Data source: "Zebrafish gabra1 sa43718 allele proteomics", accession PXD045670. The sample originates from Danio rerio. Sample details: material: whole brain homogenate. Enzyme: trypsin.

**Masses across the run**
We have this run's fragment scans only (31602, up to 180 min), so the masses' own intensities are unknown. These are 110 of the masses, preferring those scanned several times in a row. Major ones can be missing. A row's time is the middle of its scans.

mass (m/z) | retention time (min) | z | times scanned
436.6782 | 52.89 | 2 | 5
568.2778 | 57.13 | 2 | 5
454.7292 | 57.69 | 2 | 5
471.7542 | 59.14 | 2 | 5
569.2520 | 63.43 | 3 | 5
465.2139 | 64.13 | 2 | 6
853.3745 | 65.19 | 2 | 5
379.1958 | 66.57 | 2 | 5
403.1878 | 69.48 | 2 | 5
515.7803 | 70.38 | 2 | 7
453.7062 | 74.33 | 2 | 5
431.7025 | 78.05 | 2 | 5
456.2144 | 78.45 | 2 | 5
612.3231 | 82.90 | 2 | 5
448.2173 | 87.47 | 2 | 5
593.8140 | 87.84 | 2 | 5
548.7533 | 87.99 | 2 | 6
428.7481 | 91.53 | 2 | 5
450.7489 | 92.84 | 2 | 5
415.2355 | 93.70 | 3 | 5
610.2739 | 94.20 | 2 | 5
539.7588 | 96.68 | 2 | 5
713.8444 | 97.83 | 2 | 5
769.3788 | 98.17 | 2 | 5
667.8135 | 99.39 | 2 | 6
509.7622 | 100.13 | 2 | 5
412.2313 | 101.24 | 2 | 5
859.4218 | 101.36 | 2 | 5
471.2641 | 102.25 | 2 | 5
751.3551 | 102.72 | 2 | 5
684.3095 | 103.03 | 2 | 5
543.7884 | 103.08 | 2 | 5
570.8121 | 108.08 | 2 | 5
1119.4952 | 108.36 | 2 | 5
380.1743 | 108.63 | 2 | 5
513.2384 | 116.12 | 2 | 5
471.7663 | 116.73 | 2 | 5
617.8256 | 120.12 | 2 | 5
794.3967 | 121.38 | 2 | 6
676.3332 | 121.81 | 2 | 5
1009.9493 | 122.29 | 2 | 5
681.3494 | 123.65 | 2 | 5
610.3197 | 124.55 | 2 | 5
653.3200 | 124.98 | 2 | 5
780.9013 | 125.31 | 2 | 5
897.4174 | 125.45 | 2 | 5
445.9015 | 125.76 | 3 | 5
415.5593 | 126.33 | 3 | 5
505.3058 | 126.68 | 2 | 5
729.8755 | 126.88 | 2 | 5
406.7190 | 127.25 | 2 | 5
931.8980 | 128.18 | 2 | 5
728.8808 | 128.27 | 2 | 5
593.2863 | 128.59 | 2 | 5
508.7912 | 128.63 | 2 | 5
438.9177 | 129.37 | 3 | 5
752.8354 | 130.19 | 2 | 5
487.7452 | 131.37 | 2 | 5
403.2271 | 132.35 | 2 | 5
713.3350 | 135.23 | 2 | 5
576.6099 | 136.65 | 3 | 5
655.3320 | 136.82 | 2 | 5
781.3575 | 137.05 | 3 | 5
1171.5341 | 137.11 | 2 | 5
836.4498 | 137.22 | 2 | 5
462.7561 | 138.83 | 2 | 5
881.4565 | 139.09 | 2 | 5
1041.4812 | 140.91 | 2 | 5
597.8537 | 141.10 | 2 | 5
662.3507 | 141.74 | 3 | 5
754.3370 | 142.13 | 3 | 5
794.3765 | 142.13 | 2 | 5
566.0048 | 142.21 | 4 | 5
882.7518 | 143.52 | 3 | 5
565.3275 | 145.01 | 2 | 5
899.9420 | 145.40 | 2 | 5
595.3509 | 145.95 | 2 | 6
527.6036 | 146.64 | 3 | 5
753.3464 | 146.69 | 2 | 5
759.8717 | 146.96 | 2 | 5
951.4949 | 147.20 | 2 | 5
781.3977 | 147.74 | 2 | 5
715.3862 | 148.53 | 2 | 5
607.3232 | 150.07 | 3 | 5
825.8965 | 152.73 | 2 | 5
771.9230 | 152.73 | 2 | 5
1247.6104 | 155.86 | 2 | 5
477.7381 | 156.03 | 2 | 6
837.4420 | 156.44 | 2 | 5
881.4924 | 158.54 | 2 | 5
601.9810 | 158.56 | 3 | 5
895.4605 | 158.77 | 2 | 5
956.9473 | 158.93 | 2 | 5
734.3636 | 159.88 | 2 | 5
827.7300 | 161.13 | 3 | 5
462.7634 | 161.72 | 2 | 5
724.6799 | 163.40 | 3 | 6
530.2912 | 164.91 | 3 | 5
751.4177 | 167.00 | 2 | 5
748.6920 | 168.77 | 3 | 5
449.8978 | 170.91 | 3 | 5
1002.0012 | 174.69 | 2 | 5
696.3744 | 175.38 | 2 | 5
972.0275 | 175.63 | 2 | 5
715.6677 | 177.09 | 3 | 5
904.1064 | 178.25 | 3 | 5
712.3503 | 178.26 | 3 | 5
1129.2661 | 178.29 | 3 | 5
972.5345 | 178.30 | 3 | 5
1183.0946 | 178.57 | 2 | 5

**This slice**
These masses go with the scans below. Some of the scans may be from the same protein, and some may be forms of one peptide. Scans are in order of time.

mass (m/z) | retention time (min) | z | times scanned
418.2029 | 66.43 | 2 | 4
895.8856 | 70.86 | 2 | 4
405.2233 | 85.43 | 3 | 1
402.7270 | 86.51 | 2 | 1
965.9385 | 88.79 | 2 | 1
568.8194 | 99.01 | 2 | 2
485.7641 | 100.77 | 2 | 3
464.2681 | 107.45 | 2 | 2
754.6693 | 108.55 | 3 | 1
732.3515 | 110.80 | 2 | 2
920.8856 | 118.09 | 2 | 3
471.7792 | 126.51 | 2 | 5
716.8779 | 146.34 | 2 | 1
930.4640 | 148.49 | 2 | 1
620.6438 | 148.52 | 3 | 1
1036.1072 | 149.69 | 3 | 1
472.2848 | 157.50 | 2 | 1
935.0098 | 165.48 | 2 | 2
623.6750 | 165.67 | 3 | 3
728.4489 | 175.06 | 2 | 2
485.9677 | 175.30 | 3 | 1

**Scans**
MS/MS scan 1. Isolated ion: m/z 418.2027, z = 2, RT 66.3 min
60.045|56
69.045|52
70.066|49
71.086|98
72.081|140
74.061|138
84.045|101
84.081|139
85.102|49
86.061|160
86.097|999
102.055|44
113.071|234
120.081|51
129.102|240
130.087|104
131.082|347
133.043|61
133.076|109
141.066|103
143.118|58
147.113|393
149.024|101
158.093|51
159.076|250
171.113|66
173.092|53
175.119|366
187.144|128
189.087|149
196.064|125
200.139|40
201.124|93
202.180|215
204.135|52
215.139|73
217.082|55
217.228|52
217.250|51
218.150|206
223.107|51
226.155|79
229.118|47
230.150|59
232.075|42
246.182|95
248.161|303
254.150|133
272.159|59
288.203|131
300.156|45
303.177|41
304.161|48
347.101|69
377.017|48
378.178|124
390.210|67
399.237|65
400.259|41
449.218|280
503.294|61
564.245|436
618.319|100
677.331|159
Best candidate: GTLDAC(cam)AK - 0.99
Explained peaks: immonium T at 74.061, immonium K-NH3 at 84.081, immonium L/I at 86.097, y1-H2O at 129.102, y1-NH3 at 130.087, a2 at 131.082, immonium C(cam) at 133.043, b2-H2O at 141.066, y1 at 147.113, b2 at 159.076, TL-CO internal at 187.144, y2-H2O at 200.139, y2-NH3 at 201.124, TL internal at 215.139, y2 at 218.150, LD internal at 229.118, AC(cam) internal at 232.075, b3-H2O at 254.150, b3 at 272.159, LDA internal at 300.156, DAC(cam) internal at 347.101, y3 at 378.178, y4 at 449.218, y5 at 564.245, y6 at 677.331

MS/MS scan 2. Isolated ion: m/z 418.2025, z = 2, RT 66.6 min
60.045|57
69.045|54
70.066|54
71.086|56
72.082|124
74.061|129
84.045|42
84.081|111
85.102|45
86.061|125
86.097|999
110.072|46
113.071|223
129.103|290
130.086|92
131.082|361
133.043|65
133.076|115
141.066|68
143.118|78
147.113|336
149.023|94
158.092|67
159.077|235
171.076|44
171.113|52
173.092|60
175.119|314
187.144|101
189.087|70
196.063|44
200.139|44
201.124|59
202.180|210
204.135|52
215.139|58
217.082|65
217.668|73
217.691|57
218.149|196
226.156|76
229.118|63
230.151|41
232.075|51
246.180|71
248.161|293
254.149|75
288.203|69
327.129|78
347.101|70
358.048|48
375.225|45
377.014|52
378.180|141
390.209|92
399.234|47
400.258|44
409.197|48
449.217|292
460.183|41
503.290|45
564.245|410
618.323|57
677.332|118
Same precursor as scan 1 and at about the same time. Recurring here: scan 1's b2, y1, y2, y3, y4, y5 and y6.
Best candidate: GTLDAC(cam)AK - 0.99
Explained peaks: immonium T at 74.061, immonium K-NH3 at 84.081, immonium L/I at 86.097, y1-H2O at 129.103, y1-NH3 at 130.086, a2 at 131.082, immonium C(cam) at 133.043, b2-H2O at 141.066, y1 at 147.113, b2 at 159.077, TL-CO internal at 187.144, y2-H2O at 200.139, y2-NH3 at 201.124, TL internal at 215.139, y2 at 218.149, LD internal at 229.118, AC(cam) internal at 232.075, b3-H2O at 254.149, DAC(cam) internal at 347.101, y3 at 378.180, precursor-H2O²⁺ at 409.197, y4 at 449.217, LDAC(cam) internal at 460.183, y5 at 564.245, y6 at 677.332

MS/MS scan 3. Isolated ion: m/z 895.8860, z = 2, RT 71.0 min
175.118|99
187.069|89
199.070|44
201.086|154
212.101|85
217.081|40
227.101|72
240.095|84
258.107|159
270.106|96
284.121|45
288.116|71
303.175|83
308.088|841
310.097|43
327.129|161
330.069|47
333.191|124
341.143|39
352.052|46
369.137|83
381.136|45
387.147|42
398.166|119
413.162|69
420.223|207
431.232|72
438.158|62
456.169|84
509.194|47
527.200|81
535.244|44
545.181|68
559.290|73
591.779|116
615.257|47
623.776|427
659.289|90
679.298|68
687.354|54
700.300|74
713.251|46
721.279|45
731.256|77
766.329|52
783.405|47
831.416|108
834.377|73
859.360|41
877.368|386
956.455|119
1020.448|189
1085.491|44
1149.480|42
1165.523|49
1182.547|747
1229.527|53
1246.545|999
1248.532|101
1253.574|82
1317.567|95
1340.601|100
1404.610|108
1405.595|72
Best candidate: EGAESAPEGEM(ox)QQQQR - 0.99
Explained peaks: y1 at 175.118, b2 at 187.069, b3-H2O at 240.095, b3 at 258.107, AES-H2O internal at 270.106, PEG internal at 284.121, AES internal at 288.116, y2 at 303.175, b4-H2O at 369.137, b4 at 387.147, PEGE internal at 413.162, y3 at 431.232, b5-H2O at 456.169, b6-H2O at 527.200, y4 at 559.290, y10-NH3²⁺ at 615.257, y10²⁺ at 623.776, y11²⁺ at 659.289, y5 at 687.354, y6 at 834.377, y8 at 1020.448, y9-CH4SO at 1085.491, y9 at 1149.480, y10-CH4SO at 1182.547, y10-NH3 at 1229.527, y10 at 1246.545, y11-CH4SO at 1253.574, y11 at 1317.567, y12-CH4SO at 1340.601, y12 at 1404.610

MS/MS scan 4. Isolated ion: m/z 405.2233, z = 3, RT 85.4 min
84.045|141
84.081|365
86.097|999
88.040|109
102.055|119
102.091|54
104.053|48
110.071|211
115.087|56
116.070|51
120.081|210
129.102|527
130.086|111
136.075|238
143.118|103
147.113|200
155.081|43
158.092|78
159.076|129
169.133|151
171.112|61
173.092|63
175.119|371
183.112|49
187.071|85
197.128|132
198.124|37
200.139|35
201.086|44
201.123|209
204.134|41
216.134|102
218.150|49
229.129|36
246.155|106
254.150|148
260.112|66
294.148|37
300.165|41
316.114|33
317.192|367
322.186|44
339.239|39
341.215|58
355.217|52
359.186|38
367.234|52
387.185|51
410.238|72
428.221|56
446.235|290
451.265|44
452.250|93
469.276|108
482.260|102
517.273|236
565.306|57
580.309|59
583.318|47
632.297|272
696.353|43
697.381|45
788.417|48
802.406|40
Best candidate: SKPVGIDAEAAR - 0.98
Explained peaks: immonium E-H2O at 84.045, immonium K-NH3 at 84.081, immonium L/I at 86.097, immonium D at 88.040, immonium E at 102.055, GI-CO internal at 143.118, y1-NH3 at 158.092, DA-CO internal at 159.076, PV-CO internal at 169.133, GI internal at 171.112, AE-CO internal at 173.092, y1 at 175.119, DA internal at 187.071, PV internal at 197.128, b2-H2O at 198.124, AE internal at 201.086, b2 at 216.134, y2-NH3 at 229.129, y2 at 246.155, PVG internal at 254.150, y3-NH3 at 300.165, DAE internal at 316.114, y3 at 317.192, PVGI internal at 367.234, y4-H2O at 428.221, y4 at 446.235, b5-H2O at 451.265, b5-NH3 at 452.250, b5 at 469.276, PVGID internal at 482.260, y5 at 517.273, y6 at 632.297, b7 at 697.381, y8 at 802.406

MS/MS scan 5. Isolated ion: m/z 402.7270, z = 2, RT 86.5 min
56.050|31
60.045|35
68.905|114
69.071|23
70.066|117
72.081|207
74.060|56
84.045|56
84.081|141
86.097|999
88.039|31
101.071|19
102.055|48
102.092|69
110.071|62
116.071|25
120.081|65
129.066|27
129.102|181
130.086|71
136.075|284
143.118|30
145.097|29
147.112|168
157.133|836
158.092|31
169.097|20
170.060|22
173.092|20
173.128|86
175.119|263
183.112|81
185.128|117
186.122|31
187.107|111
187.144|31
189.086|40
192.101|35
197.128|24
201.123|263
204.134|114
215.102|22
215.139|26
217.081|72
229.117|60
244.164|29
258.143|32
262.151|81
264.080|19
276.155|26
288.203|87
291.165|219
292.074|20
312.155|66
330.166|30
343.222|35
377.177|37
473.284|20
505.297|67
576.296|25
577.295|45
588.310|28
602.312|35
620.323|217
Best candidate: AIDTLSGK - 0.98
Explained peaks: immonium S at 60.045, immonium T at 74.060, immonium K-NH3 at 84.081, immonium L/I at 86.097, immonium D at 88.039, y1-H2O at 129.102, y1-NH3 at 130.086, y1 at 147.112, a2 at 157.133, LS-CO internal at 173.128, LS-H2O internal at 183.112, b2 at 185.128, y2-H2O at 186.122, y2-NH3 at 187.107, TL-CO internal at 187.144, DT-CO internal at 189.086, TL-H2O internal at 197.128, LS internal at 201.123, y2 at 204.134, TL internal at 215.139, DT internal at 217.081, ID internal at 229.117, LSG internal at 258.143, y3 at 291.165, IDT-H2O internal at 312.155, IDT internal at 330.166, y5 at 505.297, y6-H2O at 602.312, y6 at 620.323

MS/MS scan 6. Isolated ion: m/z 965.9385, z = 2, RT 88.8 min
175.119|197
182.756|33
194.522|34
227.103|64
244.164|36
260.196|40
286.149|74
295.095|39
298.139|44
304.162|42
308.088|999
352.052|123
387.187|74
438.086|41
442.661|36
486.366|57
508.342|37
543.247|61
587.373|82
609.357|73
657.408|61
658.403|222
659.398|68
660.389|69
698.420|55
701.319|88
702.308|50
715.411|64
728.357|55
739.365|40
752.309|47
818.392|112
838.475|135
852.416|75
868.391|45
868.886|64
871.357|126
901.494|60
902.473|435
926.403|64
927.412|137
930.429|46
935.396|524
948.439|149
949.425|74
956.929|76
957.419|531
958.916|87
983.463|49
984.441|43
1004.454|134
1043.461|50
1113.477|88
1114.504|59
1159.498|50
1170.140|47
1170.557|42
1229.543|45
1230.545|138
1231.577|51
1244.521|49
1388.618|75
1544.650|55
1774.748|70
Best candidate: REGAESAPEGEMQQQQR - 0.99
Explained peaks: y1 at 175.119, b2 at 286.149, APE internal at 298.139, b5 at 543.247, b7 at 701.319, y6 at 818.392, b9 at 927.412, precursor-H2O²⁺ at 956.929, precursor-NH3²⁺ at 957.419, b10 at 984.441, y8 at 1004.454, b11 at 1113.477, y10 at 1230.545, b12 at 1244.521, y12 at 1388.618, y16 at 1774.748

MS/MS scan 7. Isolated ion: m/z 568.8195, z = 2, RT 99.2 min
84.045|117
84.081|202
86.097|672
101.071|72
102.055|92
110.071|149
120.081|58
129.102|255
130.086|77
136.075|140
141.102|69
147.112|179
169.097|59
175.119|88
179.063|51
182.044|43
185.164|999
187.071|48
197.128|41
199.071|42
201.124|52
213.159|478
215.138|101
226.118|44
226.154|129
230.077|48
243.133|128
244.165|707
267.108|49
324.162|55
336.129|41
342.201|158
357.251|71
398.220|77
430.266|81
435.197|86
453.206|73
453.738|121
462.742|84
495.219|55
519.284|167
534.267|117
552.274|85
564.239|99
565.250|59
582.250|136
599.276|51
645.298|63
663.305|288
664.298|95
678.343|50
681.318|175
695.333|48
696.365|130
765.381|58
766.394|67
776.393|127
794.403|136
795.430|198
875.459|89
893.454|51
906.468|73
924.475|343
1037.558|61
Best candidate: VLEVEHSVPK - 0.99
Explained peaks: immonium E-H2O at 84.045, immonium K-NH3 at 84.081, immonium L/I at 86.097, immonium E at 102.055, immonium H at 110.071, y1-H2O at 129.102, y1-NH3 at 130.086, y1 at 147.112, a2 at 185.164, VP internal at 197.128, b2 at 213.159, LE-CO internal at 215.138, y2-H2O at 226.154, LE internal at 243.133, y2 at 244.165, EH internal at 267.108, b3 at 342.201, y7²⁺ at 398.220, y4 at 430.266, VEHS internal at 453.206, y8-H2O²⁺ at 453.738, y8²⁺ at 462.742, EVEH internal at 495.219, y9²⁺ at 519.284, y6 at 696.365, b7-H2O at 776.393, b7 at 794.403, y7 at 795.430, b8-H2O at 875.459, y8-H2O at 906.468, y8 at 924.475, y9 at 1037.558

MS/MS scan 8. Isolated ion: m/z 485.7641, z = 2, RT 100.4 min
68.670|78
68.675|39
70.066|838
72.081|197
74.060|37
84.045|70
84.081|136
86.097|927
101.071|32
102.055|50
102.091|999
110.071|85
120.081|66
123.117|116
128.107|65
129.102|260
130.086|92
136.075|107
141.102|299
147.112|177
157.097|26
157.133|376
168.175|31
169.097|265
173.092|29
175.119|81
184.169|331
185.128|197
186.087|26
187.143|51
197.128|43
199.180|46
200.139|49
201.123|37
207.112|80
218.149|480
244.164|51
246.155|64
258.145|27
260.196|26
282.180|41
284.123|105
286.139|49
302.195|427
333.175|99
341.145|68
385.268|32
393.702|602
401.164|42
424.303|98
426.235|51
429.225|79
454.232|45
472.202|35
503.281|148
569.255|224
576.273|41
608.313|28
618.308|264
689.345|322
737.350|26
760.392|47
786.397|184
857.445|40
Best candidate: IAPADGIDAK - 0.99
Explained peaks: immonium P at 70.066, immonium K-NH3 at 84.081, immonium L/I at 86.097, y1-H2O at 129.102, y1-NH3 at 130.086, AP-CO internal at 141.102, y1 at 147.112, a2 at 157.133, AP internal at 169.097, b2 at 185.128, y2-H2O at 200.139, y2-NH3 at 201.123, y2 at 218.149, b3 at 282.180, PAD internal at 284.123, DGI internal at 286.139, y3 at 333.175, PADG internal at 341.145, y8²⁺ at 393.702, DGID internal at 401.164, y9²⁺ at 429.225, PADGI internal at 454.232, y5 at 503.281, PADGID internal at 569.255, y6 at 618.308, y7 at 689.345, y8 at 786.397

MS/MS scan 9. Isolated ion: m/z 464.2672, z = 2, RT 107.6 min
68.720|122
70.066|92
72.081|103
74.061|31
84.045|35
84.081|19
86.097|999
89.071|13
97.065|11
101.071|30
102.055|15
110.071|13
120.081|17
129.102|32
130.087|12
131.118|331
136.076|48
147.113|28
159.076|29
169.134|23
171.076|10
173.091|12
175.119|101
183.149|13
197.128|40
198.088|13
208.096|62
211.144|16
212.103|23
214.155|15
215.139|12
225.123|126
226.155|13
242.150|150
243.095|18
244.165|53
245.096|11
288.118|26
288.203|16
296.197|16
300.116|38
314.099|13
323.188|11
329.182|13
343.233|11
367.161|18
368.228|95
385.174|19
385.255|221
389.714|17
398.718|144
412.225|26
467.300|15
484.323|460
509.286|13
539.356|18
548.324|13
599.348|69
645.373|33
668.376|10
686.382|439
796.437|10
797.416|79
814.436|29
Best candidate: LQSDVPLR - 0.99
Explained peaks: immonium P at 70.066, immonium V at 72.081, immonium Q-NH3 at 84.045, immonium L/I at 86.097, immonium Q at 101.071, VP-CO internal at 169.134, y1 at 175.119, PL-CO internal at 183.149, VP internal at 197.128, PL internal at 211.144, a2 at 214.155, b2-NH3 at 225.123, b2 at 242.150, y2 at 288.203, b3 at 329.182, y3-NH3 at 368.228, y3 at 385.255, y7-H2O²⁺ at 398.718, y4-NH3 at 467.300, y4 at 484.323, y5 at 599.348, y6-H2O at 668.376, y6 at 686.382, y7-H2O at 796.437, y7-NH3 at 797.416, y7 at 814.436

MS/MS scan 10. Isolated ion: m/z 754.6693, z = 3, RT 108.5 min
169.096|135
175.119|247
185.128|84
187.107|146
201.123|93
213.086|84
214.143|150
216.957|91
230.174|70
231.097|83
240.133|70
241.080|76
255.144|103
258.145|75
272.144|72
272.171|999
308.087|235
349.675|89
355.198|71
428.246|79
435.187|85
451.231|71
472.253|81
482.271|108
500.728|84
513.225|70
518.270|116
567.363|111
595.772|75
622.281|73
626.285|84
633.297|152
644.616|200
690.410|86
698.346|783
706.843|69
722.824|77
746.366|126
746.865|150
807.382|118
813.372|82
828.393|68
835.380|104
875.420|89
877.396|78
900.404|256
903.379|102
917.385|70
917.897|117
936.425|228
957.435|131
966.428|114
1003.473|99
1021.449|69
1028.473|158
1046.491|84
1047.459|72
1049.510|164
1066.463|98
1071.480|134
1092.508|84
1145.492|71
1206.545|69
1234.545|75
Best candidate: APPRDYQENYQSDPEAEPR - 0.90
Explained peaks: b2 at 169.096, y1 at 175.119, DP internal at 213.086, y2-NH3 at 255.144, y2 at 272.171, y6²⁺ at 349.675, y4 at 472.253, y6 at 698.346, y7 at 813.372, b7 at 828.393, y8 at 900.404, b8 at 957.435, y9 at 1028.473, y17²⁺ at 1047.459, b9 at 1071.480, a10 at 1206.545, b10 at 1234.545

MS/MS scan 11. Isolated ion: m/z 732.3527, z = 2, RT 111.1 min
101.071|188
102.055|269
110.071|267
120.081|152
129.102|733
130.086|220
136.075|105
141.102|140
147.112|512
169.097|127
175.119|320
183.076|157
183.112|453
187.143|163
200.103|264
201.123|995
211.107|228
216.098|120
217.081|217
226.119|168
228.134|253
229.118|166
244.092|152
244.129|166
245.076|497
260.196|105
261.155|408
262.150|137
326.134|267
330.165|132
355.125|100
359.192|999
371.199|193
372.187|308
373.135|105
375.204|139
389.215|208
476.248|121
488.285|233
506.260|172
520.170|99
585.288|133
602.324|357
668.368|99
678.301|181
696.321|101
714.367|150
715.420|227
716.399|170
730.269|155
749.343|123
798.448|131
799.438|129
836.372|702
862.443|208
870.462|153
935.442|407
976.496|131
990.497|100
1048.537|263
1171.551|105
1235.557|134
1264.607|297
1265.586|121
Best candidate: AQSELVSASDEATR - 0.99
Explained peaks: immonium Q at 101.071, immonium E at 102.055, y1 at 175.119, b2-NH3 at 183.076, b2 at 200.103, y4 at 476.248, y6 at 678.301, y7 at 749.343, y8 at 836.372, y9 at 935.442, y10 at 1048.537, y12 at 1264.607
Likely co-fragmented peptide: EVDEQM(ox)LNVQNK (2+), giving y1 at 147.112, b2 at 229.118, y2 at 261.155, y3 at 389.215, y4 at 488.285, y5 at 602.324, y7 at 862.443, y8 at 990.497

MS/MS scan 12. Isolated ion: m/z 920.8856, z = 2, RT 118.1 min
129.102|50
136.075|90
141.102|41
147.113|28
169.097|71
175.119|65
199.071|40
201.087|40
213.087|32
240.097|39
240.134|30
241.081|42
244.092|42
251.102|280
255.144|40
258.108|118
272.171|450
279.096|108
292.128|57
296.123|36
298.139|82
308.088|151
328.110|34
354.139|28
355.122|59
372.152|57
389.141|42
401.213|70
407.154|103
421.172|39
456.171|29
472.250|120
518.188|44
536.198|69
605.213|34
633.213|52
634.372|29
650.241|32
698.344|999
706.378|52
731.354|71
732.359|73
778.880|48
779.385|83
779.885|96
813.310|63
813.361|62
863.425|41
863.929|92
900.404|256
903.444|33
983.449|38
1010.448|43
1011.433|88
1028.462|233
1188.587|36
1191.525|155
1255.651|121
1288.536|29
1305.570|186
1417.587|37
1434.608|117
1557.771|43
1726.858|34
Compared with scan 10, this peptide measures about 421.23 Da lighter. Shared peaks include that scan's y1, y2, y4, y6, y8 and y9. Shifted by that mass: that scan's b7 to 407.154 (b3 here), b8 to 536.198 (b4 here), b9 to 650.241 (b5 here), b10 to 813.310 (b6 here).
Best candidate: DYQENYQSDPEAEPR - 0.99
Explained peaks: immonium Y at 136.075, y1 at 175.119, EA internal at 201.087, DP internal at 213.087, QE-H2O internal at 240.097, EN internal at 244.092, a2 at 251.102, y2-NH3 at 255.144, QE internal at 258.108, y2 at 272.171, b2 at 279.096, YQ internal at 292.128, PEA internal at 298.139, QEN-H2O internal at 354.139, QEN internal at 372.152, b3-H2O at 389.141, y3 at 401.213, b3 at 407.154, YQE internal at 421.172, y4 at 472.250, b4-H2O at 518.188, b4 at 536.198, b5-NH3 at 633.213, b5 at 650.241, y6 at 698.344, b6 at 813.310, y8 at 900.404, y9-H2O at 1010.448, y9-NH3 at 1011.433, y9 at 1028.462, y10 at 1191.525, y11-NH3 at 1288.536, y11 at 1305.570, y12-NH3 at 1417.587, y12 at 1434.608

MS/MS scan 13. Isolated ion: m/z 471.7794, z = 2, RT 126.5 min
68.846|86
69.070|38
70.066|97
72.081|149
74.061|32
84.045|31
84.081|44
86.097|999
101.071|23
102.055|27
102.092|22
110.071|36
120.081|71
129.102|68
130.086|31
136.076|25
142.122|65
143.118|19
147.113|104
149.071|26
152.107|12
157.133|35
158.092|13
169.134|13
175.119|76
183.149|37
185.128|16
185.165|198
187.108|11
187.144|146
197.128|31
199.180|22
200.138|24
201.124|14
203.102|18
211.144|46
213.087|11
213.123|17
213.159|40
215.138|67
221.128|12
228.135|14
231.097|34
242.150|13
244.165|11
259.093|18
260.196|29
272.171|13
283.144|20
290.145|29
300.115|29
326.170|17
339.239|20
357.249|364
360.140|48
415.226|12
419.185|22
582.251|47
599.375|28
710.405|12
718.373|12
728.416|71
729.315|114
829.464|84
Best candidate: ITEEIPLK - 0.99
Explained peaks: immonium P at 70.066, immonium T at 74.061, immonium E-H2O at 84.045, immonium K-NH3 at 84.081, immonium L/I at 86.097, immonium E at 102.055, y1-H2O at 129.102, y1-NH3 at 130.086, y1 at 147.113, IP-CO internal at 183.149, a2 at 187.144, b2-H2O at 197.128, TE-CO internal at 203.102, IP internal at 211.144, TE-H2O internal at 213.087, b2 at 215.138, TE internal at 231.097, EE internal at 259.093, y2 at 260.196, b3-H2O at 326.170, y3-H2O at 339.239, y3 at 357.249, TEE internal at 360.140, y5 at 599.375, y6-H2O at 710.405, y6 at 728.416, y7 at 829.464

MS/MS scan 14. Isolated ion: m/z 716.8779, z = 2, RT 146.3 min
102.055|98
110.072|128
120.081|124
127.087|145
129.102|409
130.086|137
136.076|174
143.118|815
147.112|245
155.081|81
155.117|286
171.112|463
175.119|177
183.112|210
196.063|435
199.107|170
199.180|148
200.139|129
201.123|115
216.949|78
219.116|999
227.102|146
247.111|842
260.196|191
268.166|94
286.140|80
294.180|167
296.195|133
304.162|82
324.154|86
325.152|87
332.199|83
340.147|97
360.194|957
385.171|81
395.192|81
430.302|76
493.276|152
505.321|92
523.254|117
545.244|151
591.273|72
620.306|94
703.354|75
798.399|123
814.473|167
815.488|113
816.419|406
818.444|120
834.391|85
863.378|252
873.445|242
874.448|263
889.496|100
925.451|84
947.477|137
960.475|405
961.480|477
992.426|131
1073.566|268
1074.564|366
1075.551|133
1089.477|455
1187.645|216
Best candidate: M(ox)VIISGPPEAQFK - 0.99
Explained peaks: immonium E at 102.055, immonium F at 120.081, y1-H2O at 129.102, y1-NH3 at 130.086, y1 at 147.112, b2-CH4SO at 183.112, a2 at 219.116, b2 at 247.111, y2 at 294.180, b3-CH4SO at 296.195, PPE internal at 324.154, a3 at 332.199, b3 at 360.194, PPEA internal at 395.192, y4 at 493.276, y7 at 816.419, y8 at 873.445, y8 13C at 874.448, y9 at 960.475, y9 13C at 961.480, y10 at 1073.566
Likely co-fragmented peptide: AVGKDDFTLIPEGTNGTEER (3+), giving b2 at 171.112, y1 at 175.119, y2 at 304.162, y5 at 591.273, y8 at 863.378, b9 at 947.477, y9 at 992.426, y10 at 1089.477

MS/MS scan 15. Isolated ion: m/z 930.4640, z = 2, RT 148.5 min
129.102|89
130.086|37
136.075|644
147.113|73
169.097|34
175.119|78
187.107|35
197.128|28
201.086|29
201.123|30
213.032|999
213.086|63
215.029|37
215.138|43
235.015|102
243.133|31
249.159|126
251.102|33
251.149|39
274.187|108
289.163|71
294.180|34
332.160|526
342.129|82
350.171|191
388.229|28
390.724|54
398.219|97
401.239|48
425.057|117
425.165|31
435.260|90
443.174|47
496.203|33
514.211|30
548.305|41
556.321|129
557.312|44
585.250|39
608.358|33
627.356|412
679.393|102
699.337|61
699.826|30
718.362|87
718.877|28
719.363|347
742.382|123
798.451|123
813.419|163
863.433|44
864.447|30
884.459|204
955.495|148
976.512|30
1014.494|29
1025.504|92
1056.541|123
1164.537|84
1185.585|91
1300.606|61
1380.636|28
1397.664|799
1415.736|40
Best candidate: VSYIPDETAAADAPAVGGR - 0.99
Explained peaks: immonium Y at 136.075, b2-H2O at 169.097, y1 at 175.119, b2 at 187.107, PD internal at 213.086, SY internal at 251.102, y3 at 289.163, b3-H2O at 332.160, PDE internal at 342.129, b3 at 350.171, y4 at 388.229, PDET internal at 443.174, PDETA internal at 514.211, y6 at 556.321, PDETAA internal at 585.250, y7 at 627.356, y15²⁺ at 699.337, y8 at 742.382, y9 at 813.419, y10 at 884.459, y11 at 955.495, y12 at 1056.541, y13 at 1185.585, y14 at 1300.606, y15-NH3 at 1380.636, y15 at 1397.664

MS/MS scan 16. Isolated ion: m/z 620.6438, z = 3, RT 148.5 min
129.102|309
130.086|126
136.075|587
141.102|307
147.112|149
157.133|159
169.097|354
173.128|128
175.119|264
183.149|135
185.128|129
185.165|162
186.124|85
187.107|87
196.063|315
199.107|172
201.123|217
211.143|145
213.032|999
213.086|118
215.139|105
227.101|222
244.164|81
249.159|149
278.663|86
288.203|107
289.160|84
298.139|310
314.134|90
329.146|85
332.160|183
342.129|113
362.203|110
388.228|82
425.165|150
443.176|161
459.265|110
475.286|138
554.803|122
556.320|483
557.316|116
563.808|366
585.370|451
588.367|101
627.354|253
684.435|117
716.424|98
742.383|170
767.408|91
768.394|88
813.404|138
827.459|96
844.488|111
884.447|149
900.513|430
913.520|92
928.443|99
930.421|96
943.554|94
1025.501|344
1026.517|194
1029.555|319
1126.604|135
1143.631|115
The same neutral mass as scan 15, at another charge and at about the same time. Shared peaks include scan 15's b2, y1, y3, y4, y6, y7, y8 and y10.
Best candidate: VSYIPDETAAADAPAVGGR - 0.99
Explained peaks: immonium Y at 136.075, b2-H2O at 169.097, y1 at 175.119, b2 at 187.107, y6²⁺ at 278.663, y3 at 289.160, AAAD internal at 329.146, b3-H2O at 332.160, PDE internal at 342.129, y4 at 388.228, PDET internal at 443.176, y5 at 459.265, y6 at 556.320, y7 at 627.354, y8 at 742.383, y10 at 884.447
Likely co-fragmented peptide: IPESEVPLSLR (2+), giving b2 at 211.143, y2 at 288.203, y5 at 585.370, y6 at 684.435, y8 at 900.513, y9 at 1029.555, y10 at 1126.604

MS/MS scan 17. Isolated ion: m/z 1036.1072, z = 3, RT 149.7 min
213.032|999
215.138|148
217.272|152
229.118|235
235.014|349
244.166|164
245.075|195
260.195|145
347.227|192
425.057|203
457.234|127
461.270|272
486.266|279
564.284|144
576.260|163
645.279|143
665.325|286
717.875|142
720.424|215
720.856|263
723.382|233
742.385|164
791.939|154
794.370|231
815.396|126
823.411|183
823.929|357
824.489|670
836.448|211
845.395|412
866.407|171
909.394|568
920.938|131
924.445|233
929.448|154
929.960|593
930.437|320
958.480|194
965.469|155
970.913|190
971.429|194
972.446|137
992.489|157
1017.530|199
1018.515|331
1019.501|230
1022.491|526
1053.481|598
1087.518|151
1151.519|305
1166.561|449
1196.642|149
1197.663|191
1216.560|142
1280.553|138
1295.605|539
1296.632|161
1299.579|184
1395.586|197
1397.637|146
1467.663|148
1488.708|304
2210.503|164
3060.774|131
Best candidate: VETRPPEDEIEGDDEDEELDETM(ox)LER - 0.99
Explained peaks: b2 at 229.118, b4 at 486.266, y4 at 564.284, y9²⁺ at 576.260, y5 at 665.325, y6 at 794.370, y7-CH4SO at 845.395, y7 at 909.394, b8 at 924.445, y8-CH4SO at 958.480, y8 at 1022.491, b9 at 1053.481, y9-CH4SO at 1087.518, y9 at 1151.519, b10 at 1166.561, y10-CH4SO at 1216.560, y10 at 1280.553, b11 at 1295.605, y11 at 1395.586, b13 at 1467.663

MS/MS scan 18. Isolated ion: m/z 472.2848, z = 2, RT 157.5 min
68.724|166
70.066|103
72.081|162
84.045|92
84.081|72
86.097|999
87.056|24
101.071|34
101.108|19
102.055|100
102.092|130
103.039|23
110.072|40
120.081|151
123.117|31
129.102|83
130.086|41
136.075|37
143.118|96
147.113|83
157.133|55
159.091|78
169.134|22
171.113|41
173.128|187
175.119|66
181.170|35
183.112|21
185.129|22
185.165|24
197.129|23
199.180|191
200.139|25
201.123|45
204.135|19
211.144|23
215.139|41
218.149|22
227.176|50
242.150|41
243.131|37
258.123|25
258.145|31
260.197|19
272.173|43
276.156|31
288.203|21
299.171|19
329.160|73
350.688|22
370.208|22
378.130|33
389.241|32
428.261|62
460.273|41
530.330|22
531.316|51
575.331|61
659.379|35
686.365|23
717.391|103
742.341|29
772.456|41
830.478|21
Best candidate: LLWAALEK - 0.99
Explained peaks: immonium E-H2O at 84.045, immonium K-NH3 at 84.081, immonium L/I at 86.097, immonium K at 101.108, immonium E at 102.055, y1-H2O at 129.102, y1-NH3 at 130.086, y1 at 147.113, AL-CO internal at 157.133, immonium W at 159.091, AL internal at 185.129, a2 at 199.180, b2 at 227.176, WA internal at 258.123, y2-H2O at 258.145, y2 at 276.156, WAA internal at 329.160, y6-NH3²⁺ at 350.688, y3 at 389.241, y4 at 460.273, y5 at 531.316, y6 at 717.391, y7 at 830.478

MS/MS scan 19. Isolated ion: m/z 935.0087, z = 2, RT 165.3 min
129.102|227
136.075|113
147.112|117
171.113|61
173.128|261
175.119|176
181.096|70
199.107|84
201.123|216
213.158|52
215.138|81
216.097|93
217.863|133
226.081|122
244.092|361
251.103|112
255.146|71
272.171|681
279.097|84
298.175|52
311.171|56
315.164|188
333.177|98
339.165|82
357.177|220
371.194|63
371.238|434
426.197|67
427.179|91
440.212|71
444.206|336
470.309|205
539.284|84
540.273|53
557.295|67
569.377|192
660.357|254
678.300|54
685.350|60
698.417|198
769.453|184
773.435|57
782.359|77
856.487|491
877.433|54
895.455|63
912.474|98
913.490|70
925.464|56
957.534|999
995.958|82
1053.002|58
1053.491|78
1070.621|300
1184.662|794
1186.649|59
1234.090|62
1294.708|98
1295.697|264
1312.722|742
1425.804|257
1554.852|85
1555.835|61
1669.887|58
Best candidate: TVNELQNLTSAEVVVPR - 0.99
Explained peaks: a2 at 173.128, y1 at 175.119, b2 at 201.123, LT internal at 215.138, NE-CO internal at 216.097, NE-H2O internal at 226.081, NE internal at 244.092, y2-NH3 at 255.146, y2 at 272.171, b3 at 315.164, NEL-H2O internal at 339.165, NEL internal at 357.177, ELQ internal at 371.194, y3 at 371.238, b4-H2O at 426.197, b4-NH3 at 427.179, b4 at 444.206, y4 at 470.309, b5-H2O at 539.284, b5-NH3 at 540.273, b5 at 557.295, y5 at 569.377, b6 at 685.350, y6 at 698.417, y7 at 769.453, b7-NH3 at 782.359, y8 at 856.487, b8-NH3 at 895.455, b8 at 912.474, y9 at 957.534, y10 at 1070.621, y11 at 1184.662, y12-H2O at 1294.708, y12-NH3 at 1295.697, y12 at 1312.722, y13 at 1425.804, y14 at 1554.852

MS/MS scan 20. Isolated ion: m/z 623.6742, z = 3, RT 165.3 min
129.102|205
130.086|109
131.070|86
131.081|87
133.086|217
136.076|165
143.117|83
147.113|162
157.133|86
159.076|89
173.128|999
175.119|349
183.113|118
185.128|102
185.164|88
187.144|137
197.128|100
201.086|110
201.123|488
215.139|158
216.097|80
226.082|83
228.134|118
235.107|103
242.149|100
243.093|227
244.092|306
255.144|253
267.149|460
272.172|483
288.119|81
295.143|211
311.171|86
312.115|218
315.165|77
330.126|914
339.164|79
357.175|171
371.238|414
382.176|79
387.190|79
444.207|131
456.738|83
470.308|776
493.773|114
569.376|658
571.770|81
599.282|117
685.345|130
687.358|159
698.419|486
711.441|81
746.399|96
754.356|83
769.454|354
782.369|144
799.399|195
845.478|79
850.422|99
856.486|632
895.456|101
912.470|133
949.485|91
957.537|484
Same neutral mass as scan 19, in a different charge state and at about the same time. Recurring here: that scan's y2, y3, y4, y5, y6, y7, y8 and y9.
Best candidate: TVNELQNLTSAEVVVPR - 0.99
Explained peaks: SA-CO internal at 131.081, SA internal at 159.076, a2 at 173.128, y1 at 175.119, b2-H2O at 183.113, LT-CO internal at 187.144, VP internal at 197.128, AE internal at 201.086, b2 at 201.123, LT internal at 215.139, NE-CO internal at 216.097, NE-H2O internal at 226.082, NL internal at 228.134, LQ internal at 242.149, NE internal at 244.092, y2-NH3 at 255.144, y2 at 272.172, SAE internal at 288.119, b3 at 315.165, NEL-H2O internal at 339.164, NEL internal at 357.175, y3 at 371.238, SAEV internal at 387.190, b4 at 444.207, y4 at 470.308, y5 at 569.376, b6 at 685.345, y6 at 698.419, y7 at 769.454, b7-NH3 at 782.369, b7 at 799.399, y8 at 856.486, b8-NH3 at 895.456, b8 at 912.470, y9 at 957.537

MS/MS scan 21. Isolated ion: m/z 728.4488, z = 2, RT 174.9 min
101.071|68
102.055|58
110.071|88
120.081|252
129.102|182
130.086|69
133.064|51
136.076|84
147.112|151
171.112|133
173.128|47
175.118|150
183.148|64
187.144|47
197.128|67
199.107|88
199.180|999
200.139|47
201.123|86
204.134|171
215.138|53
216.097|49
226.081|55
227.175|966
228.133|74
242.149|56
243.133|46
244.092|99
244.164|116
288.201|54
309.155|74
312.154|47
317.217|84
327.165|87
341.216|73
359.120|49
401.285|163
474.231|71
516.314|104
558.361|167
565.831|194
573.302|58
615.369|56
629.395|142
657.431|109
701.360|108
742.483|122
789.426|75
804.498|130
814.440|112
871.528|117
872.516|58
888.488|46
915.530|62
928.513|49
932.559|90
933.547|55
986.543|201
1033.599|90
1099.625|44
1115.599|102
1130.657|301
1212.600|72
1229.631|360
Best candidate: LLVPTQFVGAIIGK - 0.60 / ILVPTQFVGAIIGK - 0.40
Leucine and isoleucine cannot be told apart here.
Explained peaks for the first candidate: immonium Q at 101.071, immonium F at 120.081, y1-H2O at 129.102, y1-NH3 at 130.086, y1 at 147.112, IG internal at 171.112, VP internal at 197.128, PT internal at 199.107, a2 at 199.180, y2 at 204.134, b2 at 227.175, VGA internal at 228.133, GAI internal at 242.149, PTQ-H2O internal at 309.155, y3 at 317.217, PTQ internal at 327.165, PTQF internal at 474.231, y6 at 558.361, y11²⁺ at 565.831, PTQFV internal at 573.302, y12²⁺ at 615.369, y7 at 657.431, y8 at 804.498, y9-NH3 at 915.530, y9 at 932.559, y10 at 1033.599, y11 at 1130.657
Likely co-fragmented peptide: IINEDELLDLIR (2+), giving y1 at 175.118, y2 at 288.201, b3 at 341.216, y3 at 401.285, y4 at 516.314, y5 at 629.395, y6 at 742.483, y7 at 871.528, y9 at 1115.599, y10 at 1229.631

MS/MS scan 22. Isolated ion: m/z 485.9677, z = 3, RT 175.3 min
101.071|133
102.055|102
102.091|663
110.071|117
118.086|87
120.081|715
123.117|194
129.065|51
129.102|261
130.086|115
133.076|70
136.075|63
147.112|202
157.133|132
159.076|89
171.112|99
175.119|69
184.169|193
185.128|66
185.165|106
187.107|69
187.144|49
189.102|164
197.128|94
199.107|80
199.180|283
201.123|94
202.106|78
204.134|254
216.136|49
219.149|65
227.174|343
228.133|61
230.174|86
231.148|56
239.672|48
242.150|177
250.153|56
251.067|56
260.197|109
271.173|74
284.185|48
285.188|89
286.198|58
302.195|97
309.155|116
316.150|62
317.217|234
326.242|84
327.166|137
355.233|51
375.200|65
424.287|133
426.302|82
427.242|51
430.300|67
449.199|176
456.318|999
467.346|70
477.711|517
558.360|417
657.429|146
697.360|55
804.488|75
Best candidate: LLVPTQFVGAIIGK - 0.60 / ILVPTQFVGAIIGK - 0.40
Leucine and isoleucine cannot be told apart here.
Explained peaks for the first candidate: immonium Q at 101.071, immonium F at 120.081, y1-H2O at 129.102, y1-NH3 at 130.086, y1 at 147.112, y2-NH3 at 187.107, a2 at 199.180, y2 at 204.134, b2 at 227.174, VGA internal at 228.133, GAI internal at 242.150, y6-NH3²⁺ at 271.173, PTQ-H2O internal at 309.155, y3 at 317.217, b3 at 326.242, PTQ internal at 327.166, GAII internal at 355.233, QFV internal at 375.200, y4 at 430.300, y6 at 558.360, y7 at 657.429, y8 at 804.488

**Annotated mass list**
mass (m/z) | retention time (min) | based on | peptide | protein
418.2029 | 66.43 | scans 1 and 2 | GTLDAC(cam)AK | igf2bp3
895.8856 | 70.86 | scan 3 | EGAESAPEGEM(ox)QQQQR | ybx1
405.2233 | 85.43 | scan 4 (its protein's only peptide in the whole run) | SKPVGIDAEAAR | fxyd6l (rests on one peptide)
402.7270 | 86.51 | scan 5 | AIDTLSGK | igf2bp3
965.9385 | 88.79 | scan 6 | REGAESAPEGEMQQQQR | ybx1
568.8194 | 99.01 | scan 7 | VLEVEHSVPK | igf2bp3
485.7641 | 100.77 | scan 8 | IAPADGIDAK | igf2bp3
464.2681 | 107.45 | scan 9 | LQSDVPLR | igf2bp3
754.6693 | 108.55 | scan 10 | APPRDYQENYQSDPEAEPR | ybx1
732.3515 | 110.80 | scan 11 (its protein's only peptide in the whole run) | AQSELVSASDEATR | atp5f1d (rests on one peptide)
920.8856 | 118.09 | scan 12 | DYQENYQSDPEAEPR | ybx1
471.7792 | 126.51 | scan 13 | ITEEIPLK | igf2bp3
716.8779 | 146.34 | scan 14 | M(ox)VIISGPPEAQFK | igf2bp3
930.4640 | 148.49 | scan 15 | VSYIPDETAAADAPAVGGR | igf2bp3
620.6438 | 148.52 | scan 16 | VSYIPDETAAADAPAVGGR | igf2bp3
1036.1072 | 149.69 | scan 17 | VETRPPEDEIEGDDEDEELDETM(ox)LER | tomm22
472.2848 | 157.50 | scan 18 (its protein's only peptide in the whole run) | LLWAALEK | zcchc8 (rests on one peptide)
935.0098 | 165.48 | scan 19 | TVNELQNLTSAEVVVPR | igf2bp3
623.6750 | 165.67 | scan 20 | TVNELQNLTSAEVVVPR | igf2bp3
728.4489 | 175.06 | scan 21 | LLVPTQFVGAIIGK (I or L uncertain) | igf2bp3
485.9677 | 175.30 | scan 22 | LLVPTQFVGAIIGK (I or L uncertain) | igf2bp3

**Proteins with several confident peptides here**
- Scans 1, 2, 5, 7, 8, 9, 13, 14, 15, 16, 19, 20, 21 and 22: 10 peptides of Insulin-like growth factor 2 mRNA-binding protein 3 (igf2bp3, Q9PW80). These scans cover residues 53-60, 67-76, 151-169, 191-212, 272-279, 330-337, 444-453, 456-468 and 512-528 of its 582 residues.
- Scans 3, 6, 10 and 12: 4 peptides of Y-box-binding protein 1 (ybx1, B5DE31). These scans cover residues 133-151 and 154-170 of its 310 residues.